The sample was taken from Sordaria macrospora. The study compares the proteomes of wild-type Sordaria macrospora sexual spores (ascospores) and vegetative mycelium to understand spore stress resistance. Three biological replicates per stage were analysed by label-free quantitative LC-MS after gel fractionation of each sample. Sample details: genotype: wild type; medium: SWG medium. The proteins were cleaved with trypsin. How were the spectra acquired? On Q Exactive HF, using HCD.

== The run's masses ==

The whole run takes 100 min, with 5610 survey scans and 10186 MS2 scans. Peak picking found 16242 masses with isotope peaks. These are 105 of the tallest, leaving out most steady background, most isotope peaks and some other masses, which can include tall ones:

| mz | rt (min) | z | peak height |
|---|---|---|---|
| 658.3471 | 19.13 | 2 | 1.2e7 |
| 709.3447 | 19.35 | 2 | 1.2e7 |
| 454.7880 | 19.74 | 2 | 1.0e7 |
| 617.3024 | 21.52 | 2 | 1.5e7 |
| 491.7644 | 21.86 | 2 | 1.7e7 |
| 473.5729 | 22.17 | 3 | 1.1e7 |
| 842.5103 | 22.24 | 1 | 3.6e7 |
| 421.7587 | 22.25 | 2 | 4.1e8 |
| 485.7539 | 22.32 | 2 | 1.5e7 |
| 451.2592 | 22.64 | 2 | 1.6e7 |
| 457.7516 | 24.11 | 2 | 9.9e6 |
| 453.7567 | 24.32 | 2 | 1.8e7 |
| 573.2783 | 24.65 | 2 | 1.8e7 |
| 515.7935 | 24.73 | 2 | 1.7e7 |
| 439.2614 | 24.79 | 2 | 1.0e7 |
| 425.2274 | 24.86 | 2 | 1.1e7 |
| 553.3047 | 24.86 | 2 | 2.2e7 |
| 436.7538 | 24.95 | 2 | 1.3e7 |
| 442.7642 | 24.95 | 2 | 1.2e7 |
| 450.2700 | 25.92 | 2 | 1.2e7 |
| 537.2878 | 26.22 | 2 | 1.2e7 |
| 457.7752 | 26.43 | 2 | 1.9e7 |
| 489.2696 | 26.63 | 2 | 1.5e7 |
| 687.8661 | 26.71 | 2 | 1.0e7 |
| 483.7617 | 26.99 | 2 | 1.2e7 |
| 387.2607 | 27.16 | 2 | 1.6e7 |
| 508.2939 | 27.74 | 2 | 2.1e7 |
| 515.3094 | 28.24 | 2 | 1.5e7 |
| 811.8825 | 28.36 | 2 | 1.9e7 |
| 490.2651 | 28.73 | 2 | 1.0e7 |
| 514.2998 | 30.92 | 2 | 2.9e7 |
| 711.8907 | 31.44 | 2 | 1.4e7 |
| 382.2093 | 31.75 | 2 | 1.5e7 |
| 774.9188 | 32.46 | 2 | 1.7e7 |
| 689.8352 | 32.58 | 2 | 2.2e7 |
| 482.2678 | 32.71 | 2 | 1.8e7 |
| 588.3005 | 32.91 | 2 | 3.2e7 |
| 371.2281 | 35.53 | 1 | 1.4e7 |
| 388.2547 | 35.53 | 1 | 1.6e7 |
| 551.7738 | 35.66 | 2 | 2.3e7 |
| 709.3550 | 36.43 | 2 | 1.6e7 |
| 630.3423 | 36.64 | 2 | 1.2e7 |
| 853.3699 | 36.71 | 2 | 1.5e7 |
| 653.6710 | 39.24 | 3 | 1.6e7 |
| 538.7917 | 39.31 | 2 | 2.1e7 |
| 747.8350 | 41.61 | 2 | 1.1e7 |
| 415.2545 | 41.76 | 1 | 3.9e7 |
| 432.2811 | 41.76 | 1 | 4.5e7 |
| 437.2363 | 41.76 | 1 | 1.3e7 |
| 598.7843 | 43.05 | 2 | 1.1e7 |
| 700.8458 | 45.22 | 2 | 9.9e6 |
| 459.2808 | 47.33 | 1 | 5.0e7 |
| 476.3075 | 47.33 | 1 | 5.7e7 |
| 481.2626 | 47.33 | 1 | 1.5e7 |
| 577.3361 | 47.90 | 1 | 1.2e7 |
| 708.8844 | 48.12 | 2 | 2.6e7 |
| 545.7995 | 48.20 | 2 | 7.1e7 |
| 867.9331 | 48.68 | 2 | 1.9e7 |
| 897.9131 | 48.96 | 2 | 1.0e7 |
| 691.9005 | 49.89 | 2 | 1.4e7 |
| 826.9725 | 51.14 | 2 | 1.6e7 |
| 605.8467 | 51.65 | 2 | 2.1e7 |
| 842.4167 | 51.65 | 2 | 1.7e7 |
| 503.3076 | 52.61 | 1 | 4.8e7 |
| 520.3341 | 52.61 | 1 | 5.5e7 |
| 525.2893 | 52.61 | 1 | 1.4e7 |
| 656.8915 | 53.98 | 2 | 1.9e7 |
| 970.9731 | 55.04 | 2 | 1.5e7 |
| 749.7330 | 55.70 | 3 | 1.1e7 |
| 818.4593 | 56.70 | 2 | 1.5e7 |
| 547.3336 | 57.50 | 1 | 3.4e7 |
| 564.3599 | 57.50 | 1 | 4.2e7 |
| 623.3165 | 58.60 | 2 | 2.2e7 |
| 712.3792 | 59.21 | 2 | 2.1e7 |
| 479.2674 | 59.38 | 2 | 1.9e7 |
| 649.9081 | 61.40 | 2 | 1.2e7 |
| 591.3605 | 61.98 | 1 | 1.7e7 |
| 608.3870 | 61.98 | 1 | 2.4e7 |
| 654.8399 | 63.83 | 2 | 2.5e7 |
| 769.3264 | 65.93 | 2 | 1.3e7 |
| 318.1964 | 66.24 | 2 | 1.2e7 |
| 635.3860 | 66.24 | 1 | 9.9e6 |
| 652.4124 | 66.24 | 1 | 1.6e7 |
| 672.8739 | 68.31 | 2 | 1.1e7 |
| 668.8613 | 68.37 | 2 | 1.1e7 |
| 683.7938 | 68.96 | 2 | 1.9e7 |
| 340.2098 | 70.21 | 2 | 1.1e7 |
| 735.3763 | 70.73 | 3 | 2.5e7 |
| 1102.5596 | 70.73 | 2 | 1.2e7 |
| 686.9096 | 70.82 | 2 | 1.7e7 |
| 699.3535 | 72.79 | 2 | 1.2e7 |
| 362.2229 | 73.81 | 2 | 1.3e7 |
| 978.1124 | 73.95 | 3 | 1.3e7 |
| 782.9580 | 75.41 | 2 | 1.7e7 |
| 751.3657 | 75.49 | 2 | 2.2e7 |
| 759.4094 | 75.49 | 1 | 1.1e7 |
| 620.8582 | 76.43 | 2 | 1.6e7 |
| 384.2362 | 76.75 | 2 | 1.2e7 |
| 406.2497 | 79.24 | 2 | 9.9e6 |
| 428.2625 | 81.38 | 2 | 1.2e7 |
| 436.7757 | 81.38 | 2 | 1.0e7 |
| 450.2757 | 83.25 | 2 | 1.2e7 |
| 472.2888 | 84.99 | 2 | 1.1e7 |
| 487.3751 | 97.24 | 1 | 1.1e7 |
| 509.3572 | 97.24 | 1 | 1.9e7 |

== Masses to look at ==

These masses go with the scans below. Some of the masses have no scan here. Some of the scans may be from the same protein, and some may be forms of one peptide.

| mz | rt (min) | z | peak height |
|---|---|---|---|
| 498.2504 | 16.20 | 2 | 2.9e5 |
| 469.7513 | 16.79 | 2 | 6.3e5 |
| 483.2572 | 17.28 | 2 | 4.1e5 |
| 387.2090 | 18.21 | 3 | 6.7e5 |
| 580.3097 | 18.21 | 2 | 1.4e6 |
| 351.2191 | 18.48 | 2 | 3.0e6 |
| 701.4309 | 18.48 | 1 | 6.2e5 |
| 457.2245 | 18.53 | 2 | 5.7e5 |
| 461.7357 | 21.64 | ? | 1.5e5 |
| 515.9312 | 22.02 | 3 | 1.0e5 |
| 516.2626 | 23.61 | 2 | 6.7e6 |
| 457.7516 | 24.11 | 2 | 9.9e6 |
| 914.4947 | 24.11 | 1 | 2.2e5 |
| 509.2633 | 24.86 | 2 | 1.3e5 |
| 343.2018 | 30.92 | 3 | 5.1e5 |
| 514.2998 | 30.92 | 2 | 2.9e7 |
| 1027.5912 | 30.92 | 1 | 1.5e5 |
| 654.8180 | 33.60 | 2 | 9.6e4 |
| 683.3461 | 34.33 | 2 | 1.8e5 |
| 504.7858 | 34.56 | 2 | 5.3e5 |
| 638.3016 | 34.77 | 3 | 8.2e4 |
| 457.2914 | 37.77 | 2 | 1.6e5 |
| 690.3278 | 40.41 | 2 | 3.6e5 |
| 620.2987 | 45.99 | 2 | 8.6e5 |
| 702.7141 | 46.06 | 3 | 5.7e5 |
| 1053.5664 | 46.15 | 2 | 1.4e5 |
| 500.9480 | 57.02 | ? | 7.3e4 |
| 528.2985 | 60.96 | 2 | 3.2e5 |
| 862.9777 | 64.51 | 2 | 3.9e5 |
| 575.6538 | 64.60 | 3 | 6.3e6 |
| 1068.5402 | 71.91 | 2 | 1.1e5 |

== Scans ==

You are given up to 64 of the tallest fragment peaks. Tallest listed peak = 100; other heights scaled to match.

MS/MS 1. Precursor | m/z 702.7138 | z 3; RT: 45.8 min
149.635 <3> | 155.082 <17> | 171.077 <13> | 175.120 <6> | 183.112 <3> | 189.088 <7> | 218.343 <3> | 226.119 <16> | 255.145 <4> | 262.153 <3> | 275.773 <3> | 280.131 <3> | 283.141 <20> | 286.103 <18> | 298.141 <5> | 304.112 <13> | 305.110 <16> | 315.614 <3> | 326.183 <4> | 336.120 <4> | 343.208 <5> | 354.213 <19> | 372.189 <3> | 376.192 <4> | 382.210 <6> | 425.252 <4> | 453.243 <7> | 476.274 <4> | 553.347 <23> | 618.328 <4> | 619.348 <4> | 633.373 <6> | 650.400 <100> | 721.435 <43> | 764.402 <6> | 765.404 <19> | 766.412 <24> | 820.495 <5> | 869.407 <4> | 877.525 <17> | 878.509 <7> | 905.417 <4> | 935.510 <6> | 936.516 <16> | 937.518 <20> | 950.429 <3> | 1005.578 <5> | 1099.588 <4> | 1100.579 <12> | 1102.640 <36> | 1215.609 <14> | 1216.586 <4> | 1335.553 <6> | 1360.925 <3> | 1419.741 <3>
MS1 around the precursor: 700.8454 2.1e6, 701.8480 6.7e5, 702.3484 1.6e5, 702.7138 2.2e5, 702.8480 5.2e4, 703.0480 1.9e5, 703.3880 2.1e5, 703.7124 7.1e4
Interpreted peaks: [(175.120, "y1"), (343.208, "y3"), (553.347, "y5"), (650.400, "y6"), (721.435, "y7"), (820.495, "y8"), (877.525, "y9"), (1005.578, "y11"), (1102.640, "y12"), (905.417, "b10"), (326.183, "y3-NH3"), (633.373, "y6-NH3"), (936.516, "y21-H2O 2+"), (298.141, "b3-H2O"), (189.088, "a2"), (155.082, "internal PG"), (226.119, "internal PGA"), (283.141, "internal PGAG"), (382.210, "internal PGAGV"), (453.243, "internal PGAGVA")]
Best match: ESVATTTSAGVPGAGVAPPLPAR - fairly confident
From: Uncharacterized protein (SMACR_00385, A0A8S8ZJE9)

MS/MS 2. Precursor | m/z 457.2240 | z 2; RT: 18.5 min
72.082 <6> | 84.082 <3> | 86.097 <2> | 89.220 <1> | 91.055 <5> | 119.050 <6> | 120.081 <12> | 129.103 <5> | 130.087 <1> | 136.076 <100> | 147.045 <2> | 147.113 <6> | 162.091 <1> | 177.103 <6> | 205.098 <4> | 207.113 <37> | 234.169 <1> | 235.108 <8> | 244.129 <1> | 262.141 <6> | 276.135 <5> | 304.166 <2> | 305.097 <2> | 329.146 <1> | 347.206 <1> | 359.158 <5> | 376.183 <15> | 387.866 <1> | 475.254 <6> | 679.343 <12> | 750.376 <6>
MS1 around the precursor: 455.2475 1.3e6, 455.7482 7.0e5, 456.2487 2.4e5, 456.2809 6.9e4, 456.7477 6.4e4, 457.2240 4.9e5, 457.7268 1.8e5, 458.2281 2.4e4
Interpreted peaks: [(147.113, "y1"), (262.141, "y2"), (376.183, "y3"), (475.254, "y4"), (679.343, "y6"), (750.376, "y7"), (235.108, "b2"), (129.103, "y1-H2O"), (130.087, "y1-NH3"), (244.129, "y2-H2O"), (359.158, "y3-NH3"), (207.113, "a2"), (177.103, "internal GF-CO"), (205.098, "internal GF"), (276.135, "internal AGF"), (304.166, "internal GFV"), (329.146, "internal VND"), (72.082, "immonium V"), (84.082, "immonium K-NH3"), (120.081, "immonium F"), (136.076, "immonium Y")]
Best match: YAGFVNDK - confident
From: Ribosomal eL28/Mak16 domain-containing protein (SMACR_07107, A0A8S8ZJB6)

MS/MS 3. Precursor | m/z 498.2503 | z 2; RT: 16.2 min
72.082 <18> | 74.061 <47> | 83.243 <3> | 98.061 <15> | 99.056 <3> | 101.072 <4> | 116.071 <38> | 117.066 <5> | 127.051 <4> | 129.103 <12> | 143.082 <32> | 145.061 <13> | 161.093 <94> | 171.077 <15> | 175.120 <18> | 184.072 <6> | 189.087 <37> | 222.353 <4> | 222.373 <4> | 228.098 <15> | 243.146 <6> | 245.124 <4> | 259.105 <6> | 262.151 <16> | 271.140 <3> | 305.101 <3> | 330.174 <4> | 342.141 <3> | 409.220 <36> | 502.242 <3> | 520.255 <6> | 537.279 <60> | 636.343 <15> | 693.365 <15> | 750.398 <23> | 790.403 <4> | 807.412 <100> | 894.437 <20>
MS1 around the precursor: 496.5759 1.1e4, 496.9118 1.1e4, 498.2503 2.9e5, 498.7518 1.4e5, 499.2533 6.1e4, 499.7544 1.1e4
Interpreted peaks: [(175.120, "y1"), (262.151, "y2"), (409.220, "y3"), (537.279, "y4"), (636.343, "y5"), (693.365, "y6"), (750.398, "y7"), (807.412, "y8"), (894.437, "y9"), (189.087, "b2"), (245.124, "y2-NH3"), (520.255, "y4-NH3"), (171.077, "b2-H2O"), (228.098, "b3-H2O"), (342.141, "b5-H2O"), (74.061, "a1"), (161.093, "a2"), (117.066, "internal SG-CO"), (127.051, "internal SG-H2O"), (145.061, "internal SG"), (259.105, "internal SGGG"), (271.140, "internal GGGV"), (72.082, "immonium V"), (101.072, "immonium Q")]
Best match: TSGGGVQFSR - confident
From: Ribosomal eL28/Mak16 domain-containing protein (SMACR_07107, A0A8S8ZJB6)

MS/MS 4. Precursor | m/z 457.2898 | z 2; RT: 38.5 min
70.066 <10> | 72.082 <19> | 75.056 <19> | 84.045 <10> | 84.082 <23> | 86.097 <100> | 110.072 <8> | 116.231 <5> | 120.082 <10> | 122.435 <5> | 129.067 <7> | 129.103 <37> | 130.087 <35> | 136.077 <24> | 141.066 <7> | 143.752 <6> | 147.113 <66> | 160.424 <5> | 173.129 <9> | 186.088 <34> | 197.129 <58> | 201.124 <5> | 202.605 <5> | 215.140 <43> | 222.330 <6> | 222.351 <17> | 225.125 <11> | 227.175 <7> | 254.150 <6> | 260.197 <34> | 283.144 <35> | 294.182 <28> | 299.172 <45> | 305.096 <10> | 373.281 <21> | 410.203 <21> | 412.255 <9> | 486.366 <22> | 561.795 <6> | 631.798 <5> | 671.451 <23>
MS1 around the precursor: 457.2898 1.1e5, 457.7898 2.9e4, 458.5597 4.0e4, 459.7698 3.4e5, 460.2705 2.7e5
Interpreted peaks: [(147.113, "y1"), (260.197, "y2"), (373.281, "y3"), (486.366, "y4"), (671.451, "y6"), (129.103, "y1-H2O"), (130.087, "y1-NH3"), (225.125, "b2-H2O"), (410.203, "b4-H2O"), (215.140, "a2"), (186.088, "internal GQ"), (227.175, "internal IL"), (299.172, "internal LGQ"), (412.255, "internal LGQI"), (84.045, "immonium E-H2O"), (84.082, "immonium K-NH3"), (86.097, "immonium L/I")]
Best match: ELGQILLK - confident
From: Small nuclear ribonucleoprotein E (SMACR_00994, A0A8S8ZMH4)

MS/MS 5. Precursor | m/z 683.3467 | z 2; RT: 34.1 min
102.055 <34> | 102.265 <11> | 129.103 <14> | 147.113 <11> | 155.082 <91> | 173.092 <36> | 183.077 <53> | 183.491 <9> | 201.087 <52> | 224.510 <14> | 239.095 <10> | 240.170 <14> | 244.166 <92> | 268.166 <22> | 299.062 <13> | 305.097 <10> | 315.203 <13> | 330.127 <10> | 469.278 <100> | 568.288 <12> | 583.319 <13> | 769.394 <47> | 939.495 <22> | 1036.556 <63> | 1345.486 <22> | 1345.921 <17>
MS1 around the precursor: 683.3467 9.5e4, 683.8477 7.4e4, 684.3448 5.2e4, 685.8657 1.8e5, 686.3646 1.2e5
Interpreted peaks: [(147.113, "y1"), (244.166, "y2"), (315.203, "y3"), (469.278, "y5"), (583.319, "y6"), (769.394, "y7"), (939.495, "y9"), (1036.556, "y10"), (201.087, "b2"), (330.127, "b3"), (129.103, "y1-H2O"), (183.077, "b2-H2O"), (102.055, "a1"), (173.092, "a2"), (155.082, "internal PG"), (268.166, "internal PGL"), (568.288, "internal PGLWN")]
Best match: EAEPGLWNPGAPK - confident
From: DUF718 domain protein (SMACR_05414, A0A8S8ZKW3)

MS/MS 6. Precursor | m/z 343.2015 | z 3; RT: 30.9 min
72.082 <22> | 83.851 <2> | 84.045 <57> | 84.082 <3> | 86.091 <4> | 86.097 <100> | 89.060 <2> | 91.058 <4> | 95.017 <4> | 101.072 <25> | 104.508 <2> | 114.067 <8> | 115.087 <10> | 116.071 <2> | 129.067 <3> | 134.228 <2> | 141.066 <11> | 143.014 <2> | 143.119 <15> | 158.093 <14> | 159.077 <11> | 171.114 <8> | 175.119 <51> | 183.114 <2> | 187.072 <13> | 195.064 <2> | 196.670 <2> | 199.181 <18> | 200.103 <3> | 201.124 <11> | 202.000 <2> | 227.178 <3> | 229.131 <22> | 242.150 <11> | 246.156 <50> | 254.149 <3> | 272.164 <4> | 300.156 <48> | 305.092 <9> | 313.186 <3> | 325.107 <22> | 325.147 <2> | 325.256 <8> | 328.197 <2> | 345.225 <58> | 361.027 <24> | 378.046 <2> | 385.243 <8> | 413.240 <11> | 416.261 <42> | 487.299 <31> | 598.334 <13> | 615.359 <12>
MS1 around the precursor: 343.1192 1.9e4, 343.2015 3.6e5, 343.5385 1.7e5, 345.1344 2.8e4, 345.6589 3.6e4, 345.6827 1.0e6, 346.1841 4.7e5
Interpreted peaks: [(175.119, "y1"), (246.156, "y2"), (345.225, "y3"), (416.261, "y4"), (487.299, "y5"), (615.359, "y6"), (187.072, "b2"), (300.156, "b3"), (413.240, "b4"), (158.093, "y1-NH3"), (229.131, "y2-NH3"), (328.197, "y3-NH3"), (598.334, "y6-NH3"), (159.077, "a2"), (272.164, "a3"), (385.243, "a4"), (143.119, "internal AV-CO"), (171.114, "internal AV"), (199.181, "internal LI-CO"), (200.103, "internal QA"), (227.178, "internal LI"), (242.150, "internal IQ"), (313.186, "internal IQA"), (72.082, "immonium V"), (84.045, "immonium Q-NH3"), (86.097, "immonium L/I"), (101.072, "immonium Q")]
Best match: ADLIQAAVAR - confident
From: Ribosomal eL28/Mak16 domain-containing protein (SMACR_07107, A0A8S8ZJB6)

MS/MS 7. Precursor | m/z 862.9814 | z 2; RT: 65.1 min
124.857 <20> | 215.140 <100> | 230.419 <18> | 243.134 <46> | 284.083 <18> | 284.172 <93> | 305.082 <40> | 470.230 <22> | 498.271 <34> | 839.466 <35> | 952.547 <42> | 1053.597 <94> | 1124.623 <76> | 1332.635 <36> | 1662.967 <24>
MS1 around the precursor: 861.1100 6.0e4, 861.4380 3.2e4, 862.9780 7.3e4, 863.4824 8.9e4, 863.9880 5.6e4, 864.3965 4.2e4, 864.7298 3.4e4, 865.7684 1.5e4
Interpreted peaks: [(284.172, "y2"), (498.271, "y4"), (839.466, "y7"), (952.547, "y8"), (1053.597, "y9"), (1124.623, "y10"), (243.134, "b2"), (470.230, "b5-H2O"), (215.140, "a2")]
Best match: LETGSLATIVEIVDHK - fairly confident
From: Large ribosomal subunit protein eL14 domain-containing protein (SMACR_01319, A0A8S8ZUU2)

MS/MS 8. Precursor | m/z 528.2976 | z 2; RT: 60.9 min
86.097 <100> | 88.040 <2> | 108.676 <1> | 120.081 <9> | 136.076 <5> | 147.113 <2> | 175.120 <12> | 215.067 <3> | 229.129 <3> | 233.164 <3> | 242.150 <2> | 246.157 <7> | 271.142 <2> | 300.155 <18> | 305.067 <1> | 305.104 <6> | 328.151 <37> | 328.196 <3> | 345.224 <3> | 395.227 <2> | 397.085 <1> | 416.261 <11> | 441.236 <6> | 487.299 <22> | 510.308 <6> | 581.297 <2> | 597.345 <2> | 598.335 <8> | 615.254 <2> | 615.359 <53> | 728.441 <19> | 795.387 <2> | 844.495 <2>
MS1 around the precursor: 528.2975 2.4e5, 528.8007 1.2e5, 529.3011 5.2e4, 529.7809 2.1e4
Against scan 6, the neutral mass is about 28.00 Da heavier. The peaks in common include scan 6's y1, y2, y3, y4, y5 and y6. Moved by the same mass: scan 6's b2 to 215.067, b3 to 328.151, b4 to 441.236.
Interpreted peaks: [(175.120, "y1"), (246.157, "y2"), (345.224, "y3"), (416.261, "y4"), (487.299, "y5"), (615.359, "y6"), (728.441, "y7"), (215.067, "b2"), (328.151, "b3"), (441.236, "b4"), (229.129, "y2-NH3"), (328.196, "y3-NH3"), (598.335, "y6-NH3"), (300.155, "a3"), (242.150, "internal IQ"), (271.142, "internal QAA"), (86.097, "immonium L/I"), (88.040, "immonium D")]
Best match: [Formyl]-ADLIQAAVAR - fairly confident
From: Ribosomal eL28/Mak16 domain-containing protein (SMACR_07107, A0A8S8ZJB6)

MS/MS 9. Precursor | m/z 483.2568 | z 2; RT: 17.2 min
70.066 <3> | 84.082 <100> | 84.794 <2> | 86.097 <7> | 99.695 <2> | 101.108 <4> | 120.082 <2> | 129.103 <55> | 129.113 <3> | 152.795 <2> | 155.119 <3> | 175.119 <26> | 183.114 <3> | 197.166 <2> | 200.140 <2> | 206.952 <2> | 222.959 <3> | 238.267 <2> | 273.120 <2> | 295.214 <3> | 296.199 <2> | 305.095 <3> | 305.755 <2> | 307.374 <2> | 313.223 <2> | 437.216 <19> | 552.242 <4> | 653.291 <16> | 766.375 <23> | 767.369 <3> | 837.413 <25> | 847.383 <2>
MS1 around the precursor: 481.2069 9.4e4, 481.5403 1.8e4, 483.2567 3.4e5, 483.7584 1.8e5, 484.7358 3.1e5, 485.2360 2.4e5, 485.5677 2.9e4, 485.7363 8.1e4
Interpreted peaks: [(175.119, "y1"), (437.216, "y3"), (552.242, "y4"), (653.291, "y5"), (766.375, "y6"), (837.413, "y7"), (200.140, "b2"), (313.223, "b3"), (273.120, "y2-NH3"), (183.114, "b2-NH3"), (295.214, "b3-H2O"), (296.199, "b3-NH3"), (101.108, "a1"), (84.082, "immonium K-NH3"), (86.097, "immonium L/I"), (120.082, "immonium F"), (129.113, "immonium R")]
Best match: KALTDFDR - confident
From: Large ribosomal subunit protein eL14 domain-containing protein (SMACR_01319, A0A8S8ZUU2)

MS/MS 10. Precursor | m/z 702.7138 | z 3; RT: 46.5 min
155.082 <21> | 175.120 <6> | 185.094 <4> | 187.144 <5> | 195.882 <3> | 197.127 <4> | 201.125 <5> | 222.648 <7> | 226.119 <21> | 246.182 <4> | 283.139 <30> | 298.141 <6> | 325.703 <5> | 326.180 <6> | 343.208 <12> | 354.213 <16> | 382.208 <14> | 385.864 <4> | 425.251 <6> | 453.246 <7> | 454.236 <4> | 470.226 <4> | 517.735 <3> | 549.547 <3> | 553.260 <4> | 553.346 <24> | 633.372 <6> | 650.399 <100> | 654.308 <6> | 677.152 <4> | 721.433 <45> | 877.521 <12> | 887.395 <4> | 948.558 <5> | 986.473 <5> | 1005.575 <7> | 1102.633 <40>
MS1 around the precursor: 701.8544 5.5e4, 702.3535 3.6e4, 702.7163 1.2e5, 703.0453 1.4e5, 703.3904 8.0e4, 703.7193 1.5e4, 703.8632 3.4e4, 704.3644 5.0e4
Same precursor as scan 1. Shared peaks include scan 1's y1, y3, y5, y6, y7, y9, y11 and y12.
Interpreted peaks: [(175.120, "y1"), (343.208, "y3"), (553.346, "y5"), (650.399, "y6"), (325.703, "y6 2+"), (721.433, "y7"), (877.521, "y9"), (948.558, "y10"), (1005.575, "y11"), (1102.633, "y12"), (326.180, "y3-NH3"), (633.372, "y6-NH3"), (298.141, "b3-H2O"), (470.226, "b5-H2O"), (887.395, "b10-H2O"), (986.473, "b11-H2O"), (155.082, "internal PG"), (197.127, "internal VP"), (226.119, "internal PGA"), (283.139, "internal PGAG"), (382.208, "internal PGAGV"), (453.246, "internal PGAGVA")]
Best match: ESVATTTSAGVPGAGVAPPLPAR - fairly confident
From: Uncharacterized protein (SMACR_00385, A0A8S8ZJE9)

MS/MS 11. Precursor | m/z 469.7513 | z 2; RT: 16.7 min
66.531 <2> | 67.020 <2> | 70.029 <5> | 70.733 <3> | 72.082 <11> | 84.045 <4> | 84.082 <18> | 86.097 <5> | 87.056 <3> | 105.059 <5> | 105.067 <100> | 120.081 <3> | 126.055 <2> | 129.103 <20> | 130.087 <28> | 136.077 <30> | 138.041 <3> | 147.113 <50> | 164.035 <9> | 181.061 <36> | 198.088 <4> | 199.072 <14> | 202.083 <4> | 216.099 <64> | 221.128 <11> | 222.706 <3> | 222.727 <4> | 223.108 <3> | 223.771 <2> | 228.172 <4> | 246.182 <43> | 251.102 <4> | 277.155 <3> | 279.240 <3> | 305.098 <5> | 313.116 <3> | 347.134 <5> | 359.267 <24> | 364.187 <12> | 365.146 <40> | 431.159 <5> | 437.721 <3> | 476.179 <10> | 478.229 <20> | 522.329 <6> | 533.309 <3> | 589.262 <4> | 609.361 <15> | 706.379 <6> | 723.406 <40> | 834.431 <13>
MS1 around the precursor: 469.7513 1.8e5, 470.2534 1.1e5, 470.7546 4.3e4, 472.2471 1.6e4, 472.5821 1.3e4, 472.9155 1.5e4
Interpreted peaks: [(147.113, "y1"), (246.182, "y2"), (359.267, "y3"), (522.329, "y4"), (609.361, "y5"), (723.406, "y6"), (216.099, "b2"), (129.103, "y1-H2O"), (130.087, "y1-NH3"), (228.172, "y2-H2O"), (706.379, "y6-NH3"), (834.431, "y7-NH3"), (198.088, "b2-H2O"), (199.072, "b2-NH3"), (313.116, "b3-NH3"), (202.083, "internal NS"), (223.108, "internal SY-CO"), (251.102, "internal SY"), (277.155, "internal YL"), (347.134, "internal NSY-H2O"), (364.187, "internal SYL"), (365.146, "internal NSY"), (478.229, "internal NSYL"), (72.082, "immonium V"), (84.045, "immonium Q-NH3"), (84.082, "immonium K-NH3"), (86.097, "immonium L/I"), (87.056, "immonium N"), (136.077, "immonium Y")]
Best match: SQNSYLVK - confident
From: Ribosomal eL28/Mak16 domain-containing protein (SMACR_07107, A0A8S8ZJB6)

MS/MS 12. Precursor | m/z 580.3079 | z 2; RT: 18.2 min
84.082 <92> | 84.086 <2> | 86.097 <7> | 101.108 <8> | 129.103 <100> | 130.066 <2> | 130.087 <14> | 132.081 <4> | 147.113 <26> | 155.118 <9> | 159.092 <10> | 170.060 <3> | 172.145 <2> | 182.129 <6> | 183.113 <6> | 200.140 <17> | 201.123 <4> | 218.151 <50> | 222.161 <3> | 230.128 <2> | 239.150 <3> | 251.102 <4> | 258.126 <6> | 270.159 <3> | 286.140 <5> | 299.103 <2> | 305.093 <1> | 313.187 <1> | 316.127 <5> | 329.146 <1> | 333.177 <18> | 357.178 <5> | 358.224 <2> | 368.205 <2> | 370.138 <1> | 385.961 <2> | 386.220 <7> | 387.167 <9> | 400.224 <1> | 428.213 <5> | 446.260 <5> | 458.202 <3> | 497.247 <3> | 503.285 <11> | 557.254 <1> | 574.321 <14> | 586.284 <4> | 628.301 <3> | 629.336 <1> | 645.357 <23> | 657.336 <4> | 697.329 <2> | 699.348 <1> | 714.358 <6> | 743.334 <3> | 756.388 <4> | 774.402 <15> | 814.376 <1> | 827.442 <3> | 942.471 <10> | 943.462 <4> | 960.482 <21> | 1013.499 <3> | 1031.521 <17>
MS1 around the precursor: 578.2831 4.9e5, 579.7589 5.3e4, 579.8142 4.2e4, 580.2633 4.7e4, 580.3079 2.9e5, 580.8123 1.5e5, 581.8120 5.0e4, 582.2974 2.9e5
Interpreted peaks: [(147.113, "y1"), (218.151, "y2"), (333.177, "y3"), (446.260, "y4"), (503.285, "y5"), (574.321, "y6"), (645.357, "y7"), (774.402, "y8"), (960.482, "y9"), (1031.521, "y10"), (200.140, "b2"), (386.220, "b3"), (657.336, "b6"), (714.358, "b7"), (827.442, "b8"), (942.471, "b9"), (1013.499, "b10"), (129.103, "y1-H2O"), (130.087, "y1-NH3"), (201.123, "y2-NH3"), (756.388, "y8-H2O"), (943.462, "y9-NH3"), (182.129, "b2-H2O"), (183.113, "b2-NH3"), (368.205, "b3-H2O"), (497.247, "b4-H2O"), (697.329, "b7-NH3"), (101.108, "a1"), (172.145, "a2"), (358.224, "a3"), (230.128, "internal AW-CO"), (258.126, "internal AW"), (286.140, "internal GID"), (313.187, "internal AAGI"), (316.127, "internal WE"), (329.146, "internal EAAG"), (357.178, "internal AGID"), (387.167, "internal AWE"), (458.202, "internal AWEA"), (84.082, "immonium K-NH3"), (86.097, "immonium L/I"), (159.092, "immonium W")]
Best match: KAWEAAGIDAK - confident
From: Large ribosomal subunit protein eL14 domain-containing protein (SMACR_01319, A0A8S8ZUU2)

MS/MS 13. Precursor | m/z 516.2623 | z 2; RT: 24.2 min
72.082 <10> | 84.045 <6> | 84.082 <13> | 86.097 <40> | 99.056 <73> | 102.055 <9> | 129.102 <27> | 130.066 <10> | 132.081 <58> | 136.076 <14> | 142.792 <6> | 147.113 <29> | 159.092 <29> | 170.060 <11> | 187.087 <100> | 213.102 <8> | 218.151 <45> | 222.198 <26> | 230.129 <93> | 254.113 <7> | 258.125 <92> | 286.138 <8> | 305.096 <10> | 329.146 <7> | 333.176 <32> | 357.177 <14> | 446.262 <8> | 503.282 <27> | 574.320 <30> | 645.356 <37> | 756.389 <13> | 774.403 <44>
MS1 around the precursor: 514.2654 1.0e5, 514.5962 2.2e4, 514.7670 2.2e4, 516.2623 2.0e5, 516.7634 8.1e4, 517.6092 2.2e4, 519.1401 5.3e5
Relative to scan 12, this peptide measures about 128.09 Da lighter. Recurring here: that scan's y1, y2, y3, y4, y5, y6, y7 and y8. Moved by the same mass: scan 12's b3 to 258.125 (b2 here).
Interpreted peaks: [(147.113, "y1"), (218.151, "y2"), (333.176, "y3"), (446.262, "y4"), (503.282, "y5"), (574.320, "y6"), (645.356, "y7"), (774.403, "y8"), (258.125, "b2"), (129.102, "y1-H2O"), (756.389, "y8-H2O"), (230.129, "a2"), (286.138, "internal GID"), (329.146, "internal EAAG"), (357.177, "internal AGID"), (84.045, "immonium E-H2O"), (84.082, "immonium K-NH3"), (86.097, "immonium L/I"), (102.055, "immonium E"), (159.092, "immonium W")]
Best match: AWEAAGIDAK - confident
From: Large ribosomal subunit protein eL14 domain-containing protein (SMACR_01319, A0A8S8ZUU2)

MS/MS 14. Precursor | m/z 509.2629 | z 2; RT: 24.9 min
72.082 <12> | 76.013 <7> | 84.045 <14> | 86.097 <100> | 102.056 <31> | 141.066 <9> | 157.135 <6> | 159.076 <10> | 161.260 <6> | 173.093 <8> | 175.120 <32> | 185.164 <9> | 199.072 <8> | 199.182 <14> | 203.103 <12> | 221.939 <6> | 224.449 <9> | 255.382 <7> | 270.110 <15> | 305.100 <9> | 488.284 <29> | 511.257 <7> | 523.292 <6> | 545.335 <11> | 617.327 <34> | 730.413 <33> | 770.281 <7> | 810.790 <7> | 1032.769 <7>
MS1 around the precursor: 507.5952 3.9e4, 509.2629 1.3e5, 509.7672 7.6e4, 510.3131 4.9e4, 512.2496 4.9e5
Interpreted peaks: [(175.120, "y1"), (488.284, "y4"), (617.327, "y5"), (730.413, "y6"), (159.076, "b2"), (141.066, "b2-H2O"), (270.110, "b3-H2O"), (84.045, "immonium E-H2O"), (86.097, "immonium L/I"), (102.056, "immonium E")]
Best match: ASELEALER - fairly confident
From: Uncharacterized protein (SMACR_08185, A0A8S8ZL67)

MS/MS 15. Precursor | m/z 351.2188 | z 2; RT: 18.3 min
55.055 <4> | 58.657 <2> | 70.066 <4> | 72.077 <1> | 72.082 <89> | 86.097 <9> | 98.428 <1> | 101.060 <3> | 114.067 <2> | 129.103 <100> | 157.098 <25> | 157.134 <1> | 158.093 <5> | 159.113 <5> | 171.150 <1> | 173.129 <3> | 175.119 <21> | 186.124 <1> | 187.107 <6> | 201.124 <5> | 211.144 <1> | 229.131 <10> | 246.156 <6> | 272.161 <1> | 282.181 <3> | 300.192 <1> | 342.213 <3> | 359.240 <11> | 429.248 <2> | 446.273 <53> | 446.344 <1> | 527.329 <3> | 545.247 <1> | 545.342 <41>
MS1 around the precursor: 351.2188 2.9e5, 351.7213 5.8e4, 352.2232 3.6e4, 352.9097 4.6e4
Interpreted peaks: [(175.119, "y1"), (246.156, "y2"), (359.240, "y3"), (446.273, "y4"), (545.342, "y5"), (157.098, "b2"), (158.093, "y1-NH3"), (229.131, "y2-NH3"), (429.248, "y4-NH3"), (129.103, "a2"), (342.213, "precursor-H2O 2+"), (159.113, "internal VS-CO"), (173.129, "internal SL-CO"), (187.107, "internal VS"), (201.124, "internal SL"), (272.161, "internal SLA"), (282.181, "internal VSL-H2O"), (300.192, "internal VSL"), (72.082, "immonium V"), (86.097, "immonium L/I")]
Best match: GVVSLAR - confident
From: Large ribosomal subunit protein eL14 domain-containing protein (SMACR_01319, A0A8S8ZUU2)

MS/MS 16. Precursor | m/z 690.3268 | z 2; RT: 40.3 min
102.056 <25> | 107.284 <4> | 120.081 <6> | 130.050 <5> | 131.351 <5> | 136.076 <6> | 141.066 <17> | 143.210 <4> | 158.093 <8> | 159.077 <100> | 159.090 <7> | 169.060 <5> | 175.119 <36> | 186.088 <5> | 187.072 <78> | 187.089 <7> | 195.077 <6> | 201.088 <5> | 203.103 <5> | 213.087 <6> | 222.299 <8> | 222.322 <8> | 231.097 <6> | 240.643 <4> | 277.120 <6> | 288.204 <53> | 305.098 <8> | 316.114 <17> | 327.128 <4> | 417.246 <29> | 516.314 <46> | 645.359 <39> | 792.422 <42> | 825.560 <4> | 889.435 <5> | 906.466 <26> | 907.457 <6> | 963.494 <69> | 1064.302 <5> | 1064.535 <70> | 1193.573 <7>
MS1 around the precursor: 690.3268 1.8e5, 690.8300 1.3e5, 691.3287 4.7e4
Interpreted peaks: [(175.119, "y1"), (288.204, "y2"), (1064.535, "y9"), (1193.573, "y10"), (187.072, "b2"), (316.114, "b3"), (158.093, "y1-NH3"), (169.060, "b2-H2O"), (102.056, "a1"), (159.077, "a2"), (186.088, "internal NA"), (136.076, "immonium Y")]
Best match: EGEDEYAINAIR - fairly confident
From: Major facilitator superfamily (MFS) profile domain-containing protein (SMACR_03919, A0A8S8ZVU2)

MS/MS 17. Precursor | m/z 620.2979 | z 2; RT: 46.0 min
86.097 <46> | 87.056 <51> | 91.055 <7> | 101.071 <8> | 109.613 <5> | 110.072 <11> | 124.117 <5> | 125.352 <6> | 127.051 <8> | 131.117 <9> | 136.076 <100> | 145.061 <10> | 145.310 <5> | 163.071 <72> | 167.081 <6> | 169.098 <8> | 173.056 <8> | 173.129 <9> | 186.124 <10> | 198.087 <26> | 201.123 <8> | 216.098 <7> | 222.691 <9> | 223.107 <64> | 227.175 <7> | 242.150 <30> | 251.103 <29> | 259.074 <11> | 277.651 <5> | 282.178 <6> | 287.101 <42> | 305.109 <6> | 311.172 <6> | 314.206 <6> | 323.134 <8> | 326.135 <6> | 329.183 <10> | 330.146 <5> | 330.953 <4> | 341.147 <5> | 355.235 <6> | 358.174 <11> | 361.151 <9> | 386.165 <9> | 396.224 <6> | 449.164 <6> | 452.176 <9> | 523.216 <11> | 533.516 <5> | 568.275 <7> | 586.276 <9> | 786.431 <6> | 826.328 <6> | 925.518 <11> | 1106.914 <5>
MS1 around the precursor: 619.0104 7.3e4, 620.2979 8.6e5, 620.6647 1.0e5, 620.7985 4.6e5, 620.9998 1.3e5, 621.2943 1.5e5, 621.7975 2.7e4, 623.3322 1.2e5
Interpreted peaks: [(163.071, "y2"), (326.135, "y3"), (173.056, "b2"), (287.101, "b3"), (386.165, "b4"), (586.276, "b6"), (523.216, "y5-H2O"), (568.275, "b6-H2O"), (145.061, "a2"), (358.174, "a4"), (311.172, "internal IQS-H2O"), (314.206, "internal SLI"), (329.183, "internal IQS"), (355.235, "internal LIQ"), (86.097, "immonium L/I"), (87.056, "immonium N"), (101.071, "immonium Q"), (136.076, "immonium Y")]
Best match: GDNVSLIQSYSG - confident
From: Small nuclear ribonucleoprotein E (SMACR_00994, A0A8S8ZMH4)

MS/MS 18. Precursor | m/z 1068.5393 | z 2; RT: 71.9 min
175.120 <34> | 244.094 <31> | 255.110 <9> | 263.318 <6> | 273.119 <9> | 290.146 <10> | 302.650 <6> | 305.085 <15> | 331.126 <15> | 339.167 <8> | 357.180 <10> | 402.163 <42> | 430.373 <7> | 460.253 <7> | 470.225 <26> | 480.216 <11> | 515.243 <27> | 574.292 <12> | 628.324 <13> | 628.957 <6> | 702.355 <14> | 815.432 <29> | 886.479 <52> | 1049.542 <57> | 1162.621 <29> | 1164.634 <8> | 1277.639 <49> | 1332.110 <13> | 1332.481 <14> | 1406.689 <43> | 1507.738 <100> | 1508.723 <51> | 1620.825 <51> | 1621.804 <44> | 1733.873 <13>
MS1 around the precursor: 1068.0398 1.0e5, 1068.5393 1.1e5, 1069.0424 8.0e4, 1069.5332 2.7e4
Interpreted peaks: [(175.120, "y1"), (290.146, "y2"), (460.253, "y4"), (574.292, "y5"), (702.355, "y6"), (815.432, "y7"), (886.479, "y8"), (1049.542, "y9"), (1162.621, "y10"), (1277.639, "y11"), (1406.689, "y12"), (1507.738, "y13"), (1620.825, "y14"), (1733.873, "y15"), (273.119, "b3"), (402.163, "b4"), (515.243, "b5"), (628.324, "b6"), (255.110, "b3-H2O"), (244.094, "internal NE"), (331.126, "internal SNE")]
Best match: ASNELLTEDIYALQNAVDR picked at isotope +1 - confident
From: Uncharacterized protein (SMACR_00385, A0A8S8ZJE9)

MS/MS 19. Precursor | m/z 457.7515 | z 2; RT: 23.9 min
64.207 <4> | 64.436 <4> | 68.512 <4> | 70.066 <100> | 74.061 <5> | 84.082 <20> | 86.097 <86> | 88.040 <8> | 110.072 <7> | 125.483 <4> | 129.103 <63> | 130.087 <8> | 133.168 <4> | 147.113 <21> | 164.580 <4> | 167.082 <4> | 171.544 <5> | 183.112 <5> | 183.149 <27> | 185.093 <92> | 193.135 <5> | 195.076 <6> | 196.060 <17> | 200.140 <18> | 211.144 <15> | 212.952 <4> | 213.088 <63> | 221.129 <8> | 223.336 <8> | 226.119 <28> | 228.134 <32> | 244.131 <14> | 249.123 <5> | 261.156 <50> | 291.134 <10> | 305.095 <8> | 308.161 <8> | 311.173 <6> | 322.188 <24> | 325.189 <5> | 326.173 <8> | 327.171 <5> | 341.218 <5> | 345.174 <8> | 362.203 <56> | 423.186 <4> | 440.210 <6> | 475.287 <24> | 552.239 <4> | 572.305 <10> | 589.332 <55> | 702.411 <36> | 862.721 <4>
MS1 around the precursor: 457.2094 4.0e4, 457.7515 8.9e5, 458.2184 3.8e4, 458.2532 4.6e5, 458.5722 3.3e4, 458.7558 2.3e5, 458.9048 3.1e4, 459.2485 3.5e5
Interpreted peaks: [(147.113, "y1"), (261.156, "y2"), (362.203, "y3"), (475.287, "y4"), (589.332, "y5"), (702.411, "y6"), (213.088, "b2"), (326.173, "b3"), (440.210, "b4"), (129.103, "y1-H2O"), (130.087, "y1-NH3"), (244.131, "y2-NH3"), (345.174, "y3-NH3"), (572.305, "y5-NH3"), (195.076, "b2-H2O"), (308.161, "b3-H2O"), (423.186, "b4-NH3"), (88.040, "a1"), (185.093, "a2"), (183.149, "internal PL-CO"), (200.140, "internal LN-CO"), (211.144, "internal PL"), (228.134, "internal LN"), (325.189, "internal PLN"), (341.218, "internal LNL"), (70.066, "immonium P"), (74.061, "immonium T"), (84.082, "immonium K-NH3"), (86.097, "immonium L/I")]
Best match: DPLNLTNK - confident
From: Ribosomal eL28/Mak16 domain-containing protein (SMACR_07107, A0A8S8ZJB6)

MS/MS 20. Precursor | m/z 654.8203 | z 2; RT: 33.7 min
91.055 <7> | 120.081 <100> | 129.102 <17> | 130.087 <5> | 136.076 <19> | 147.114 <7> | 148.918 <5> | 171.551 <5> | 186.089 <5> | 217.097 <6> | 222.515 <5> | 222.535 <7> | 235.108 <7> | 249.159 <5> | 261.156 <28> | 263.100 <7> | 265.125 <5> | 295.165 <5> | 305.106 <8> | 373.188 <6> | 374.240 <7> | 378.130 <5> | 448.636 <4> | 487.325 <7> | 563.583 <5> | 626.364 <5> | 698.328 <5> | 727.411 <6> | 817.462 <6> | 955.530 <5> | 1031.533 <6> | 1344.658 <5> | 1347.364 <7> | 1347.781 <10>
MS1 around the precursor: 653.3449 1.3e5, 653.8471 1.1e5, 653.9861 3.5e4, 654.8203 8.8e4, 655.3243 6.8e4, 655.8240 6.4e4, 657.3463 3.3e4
Interpreted peaks: [(147.114, "y1"), (261.156, "y2"), (374.240, "y3"), (487.325, "y4"), (817.462, "y7"), (263.100, "b2"), (378.130, "b3"), (129.102, "y1-H2O"), (130.087, "y1-NH3"), (235.108, "a2"), (186.089, "internal NA"), (373.188, "internal C[Carbamidomethyl]VL"), (120.081, "immonium F")]
Best match: FDDNAC[Carbamidomethyl]VLINK - confident
From: Large ribosomal subunit protein uL14m (SMACR_08816, A0A8S8ZGM8)

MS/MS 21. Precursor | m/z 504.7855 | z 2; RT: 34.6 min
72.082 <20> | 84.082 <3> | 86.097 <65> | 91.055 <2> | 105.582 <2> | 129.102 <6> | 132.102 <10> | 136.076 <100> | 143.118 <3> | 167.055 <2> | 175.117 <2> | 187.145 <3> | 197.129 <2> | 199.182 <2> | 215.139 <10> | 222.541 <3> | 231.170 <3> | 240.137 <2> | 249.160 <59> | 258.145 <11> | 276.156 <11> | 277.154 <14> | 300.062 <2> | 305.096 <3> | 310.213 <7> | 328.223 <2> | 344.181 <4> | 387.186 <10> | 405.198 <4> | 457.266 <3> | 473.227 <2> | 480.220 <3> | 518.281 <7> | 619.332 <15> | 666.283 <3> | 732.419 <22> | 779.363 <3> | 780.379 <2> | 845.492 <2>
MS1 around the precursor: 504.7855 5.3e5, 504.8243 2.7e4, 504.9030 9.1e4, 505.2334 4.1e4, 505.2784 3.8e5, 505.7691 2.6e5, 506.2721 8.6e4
Interpreted peaks: [(276.156, "y2"), (405.198, "y3"), (518.281, "y4"), (619.332, "y5"), (732.419, "y6"), (845.492, "y7"), (277.154, "b2"), (129.102, "y1-H2O"), (258.145, "y2-H2O"), (387.186, "y3-H2O"), (249.160, "a2"), (187.145, "internal IT-CO"), (197.129, "internal IT-H2O"), (215.139, "internal IT"), (310.213, "internal LIT-H2O"), (328.223, "internal LIT"), (344.181, "internal TLE"), (457.266, "internal ITLE"), (473.227, "internal TLEE"), (84.082, "immonium K-NH3"), (86.097, "immonium L/I"), (136.076, "immonium Y")]
Best match: YLITLEEK - confident
From: Uncharacterized protein (SMACR_00385, A0A8S8ZJE9)

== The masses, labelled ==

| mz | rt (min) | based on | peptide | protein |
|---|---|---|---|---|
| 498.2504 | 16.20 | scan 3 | TSGGGVQFSR | Ribosomal eL28/Mak16 domain-containing protein (A0A8S8ZJB6) |
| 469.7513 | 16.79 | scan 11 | SQNSYLVK | Ribosomal eL28/Mak16 domain-containing protein (A0A8S8ZJB6) |
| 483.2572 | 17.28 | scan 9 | KALTDFDR | Large ribosomal subunit protein eL14 domain-containing protein (A0A8S8ZUU2) |
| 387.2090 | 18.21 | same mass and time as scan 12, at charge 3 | KAWEAAGIDAK | Large ribosomal subunit protein eL14 domain-containing protein (A0A8S8ZUU2) |
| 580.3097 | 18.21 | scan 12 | KAWEAAGIDAK | Large ribosomal subunit protein eL14 domain-containing protein (A0A8S8ZUU2) |
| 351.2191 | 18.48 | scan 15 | GVVSLAR | Large ribosomal subunit protein eL14 domain-containing protein (A0A8S8ZUU2) |
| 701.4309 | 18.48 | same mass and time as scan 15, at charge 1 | GVVSLAR | Large ribosomal subunit protein eL14 domain-containing protein (A0A8S8ZUU2) |
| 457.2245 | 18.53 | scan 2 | YAGFVNDK | Ribosomal eL28/Mak16 domain-containing protein (A0A8S8ZJB6) |
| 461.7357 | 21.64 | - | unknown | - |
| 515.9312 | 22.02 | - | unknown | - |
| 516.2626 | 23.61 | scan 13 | AWEAAGIDAK | Large ribosomal subunit protein eL14 domain-containing protein (A0A8S8ZUU2) |
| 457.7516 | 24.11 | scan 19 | DPLNLTNK | Ribosomal eL28/Mak16 domain-containing protein (A0A8S8ZJB6) |
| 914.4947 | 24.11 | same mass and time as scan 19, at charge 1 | DPLNLTNK | Ribosomal eL28/Mak16 domain-containing protein (A0A8S8ZJB6) |
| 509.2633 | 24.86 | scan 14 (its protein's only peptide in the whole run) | ASELEALER | Uncharacterized protein (A0A8S8ZL67) (rests on one peptide) |
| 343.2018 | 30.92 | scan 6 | ADLIQAAVAR | Ribosomal eL28/Mak16 domain-containing protein (A0A8S8ZJB6) |
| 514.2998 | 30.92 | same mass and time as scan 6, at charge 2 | ADLIQAAVAR | Ribosomal eL28/Mak16 domain-containing protein (A0A8S8ZJB6) |
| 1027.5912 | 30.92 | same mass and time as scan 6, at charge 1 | ADLIQAAVAR | Ribosomal eL28/Mak16 domain-containing protein (A0A8S8ZJB6) |
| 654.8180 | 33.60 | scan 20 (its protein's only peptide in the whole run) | FDDNAC[Carbamidomethyl]VLINK | Large ribosomal subunit protein uL14m (A0A8S8ZGM8) (rests on one peptide) |
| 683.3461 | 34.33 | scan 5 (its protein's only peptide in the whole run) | EAEPGLWNPGAPK | DUF718 domain protein (A0A8S8ZKW3) (rests on one peptide) |
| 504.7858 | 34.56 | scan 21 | YLITLEEK | Uncharacterized protein (A0A8S8ZJE9) |
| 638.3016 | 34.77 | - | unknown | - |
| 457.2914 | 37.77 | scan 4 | ELGQILLK | Small nuclear ribonucleoprotein E (A0A8S8ZMH4) |
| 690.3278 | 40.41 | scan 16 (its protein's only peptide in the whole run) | EGEDEYAINAIR | Major facilitator superfamily (MFS) profile domain-containing protein (A0A8S8ZVU2) (rests on one peptide) |
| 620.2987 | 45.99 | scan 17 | GDNVSLIQSYSG | Small nuclear ribonucleoprotein E (A0A8S8ZMH4) |
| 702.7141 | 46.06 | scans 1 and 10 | ESVATTTSAGVPGAGVAPPLPAR | Uncharacterized protein (A0A8S8ZJE9) |
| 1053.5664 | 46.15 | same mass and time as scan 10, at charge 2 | ESVATTTSAGVPGAGVAPPLPAR | Uncharacterized protein (A0A8S8ZJE9) |
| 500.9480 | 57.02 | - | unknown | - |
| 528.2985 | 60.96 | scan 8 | [Formyl]-ADLIQAAVAR | Ribosomal eL28/Mak16 domain-containing protein (A0A8S8ZJB6) |
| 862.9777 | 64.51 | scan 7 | LETGSLATIVEIVDHK | Large ribosomal subunit protein eL14 domain-containing protein (A0A8S8ZUU2) |
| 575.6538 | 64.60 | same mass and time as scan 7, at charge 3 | LETGSLATIVEIVDHK | Large ribosomal subunit protein eL14 domain-containing protein (A0A8S8ZUU2) |
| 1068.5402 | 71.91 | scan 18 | ASNELLTEDIYALQNAVDR picked at isotope +1 | Uncharacterized protein (A0A8S8ZJE9) |

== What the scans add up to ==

- Scans 1, 10, 18 and 21: 3 peptides of Uncharacterized protein (SMACR_00385, A0A8S8ZJE9). These scans cover residues 23-45, 79-97 and 101-108 of its 117 residues.
- Scans 2, 3, 6, 8, 11 and 19: 5 peptides of Ribosomal eL28/Mak16 domain-containing protein (SMACR_07107, A0A8S8ZJB6). These scans cover residues 17-24, 26-43, 48-55 and 112-121 of its 152 residues.
- Scans 4 and 17: 2 peptides of Small nuclear ribonucleoprotein E (SMACR_00994, A0A8S8ZMH4). These scans cover residues 77-96 of its 96 residues.
- Scans 7, 9, 12, 13 and 15: 5 peptides of Large ribosomal subunit protein eL14 domain-containing protein (SMACR_01319, A0A8S8ZUU2). These scans cover residues 22-37, 55-61, 83-93 and 110-117 of its 142 residues.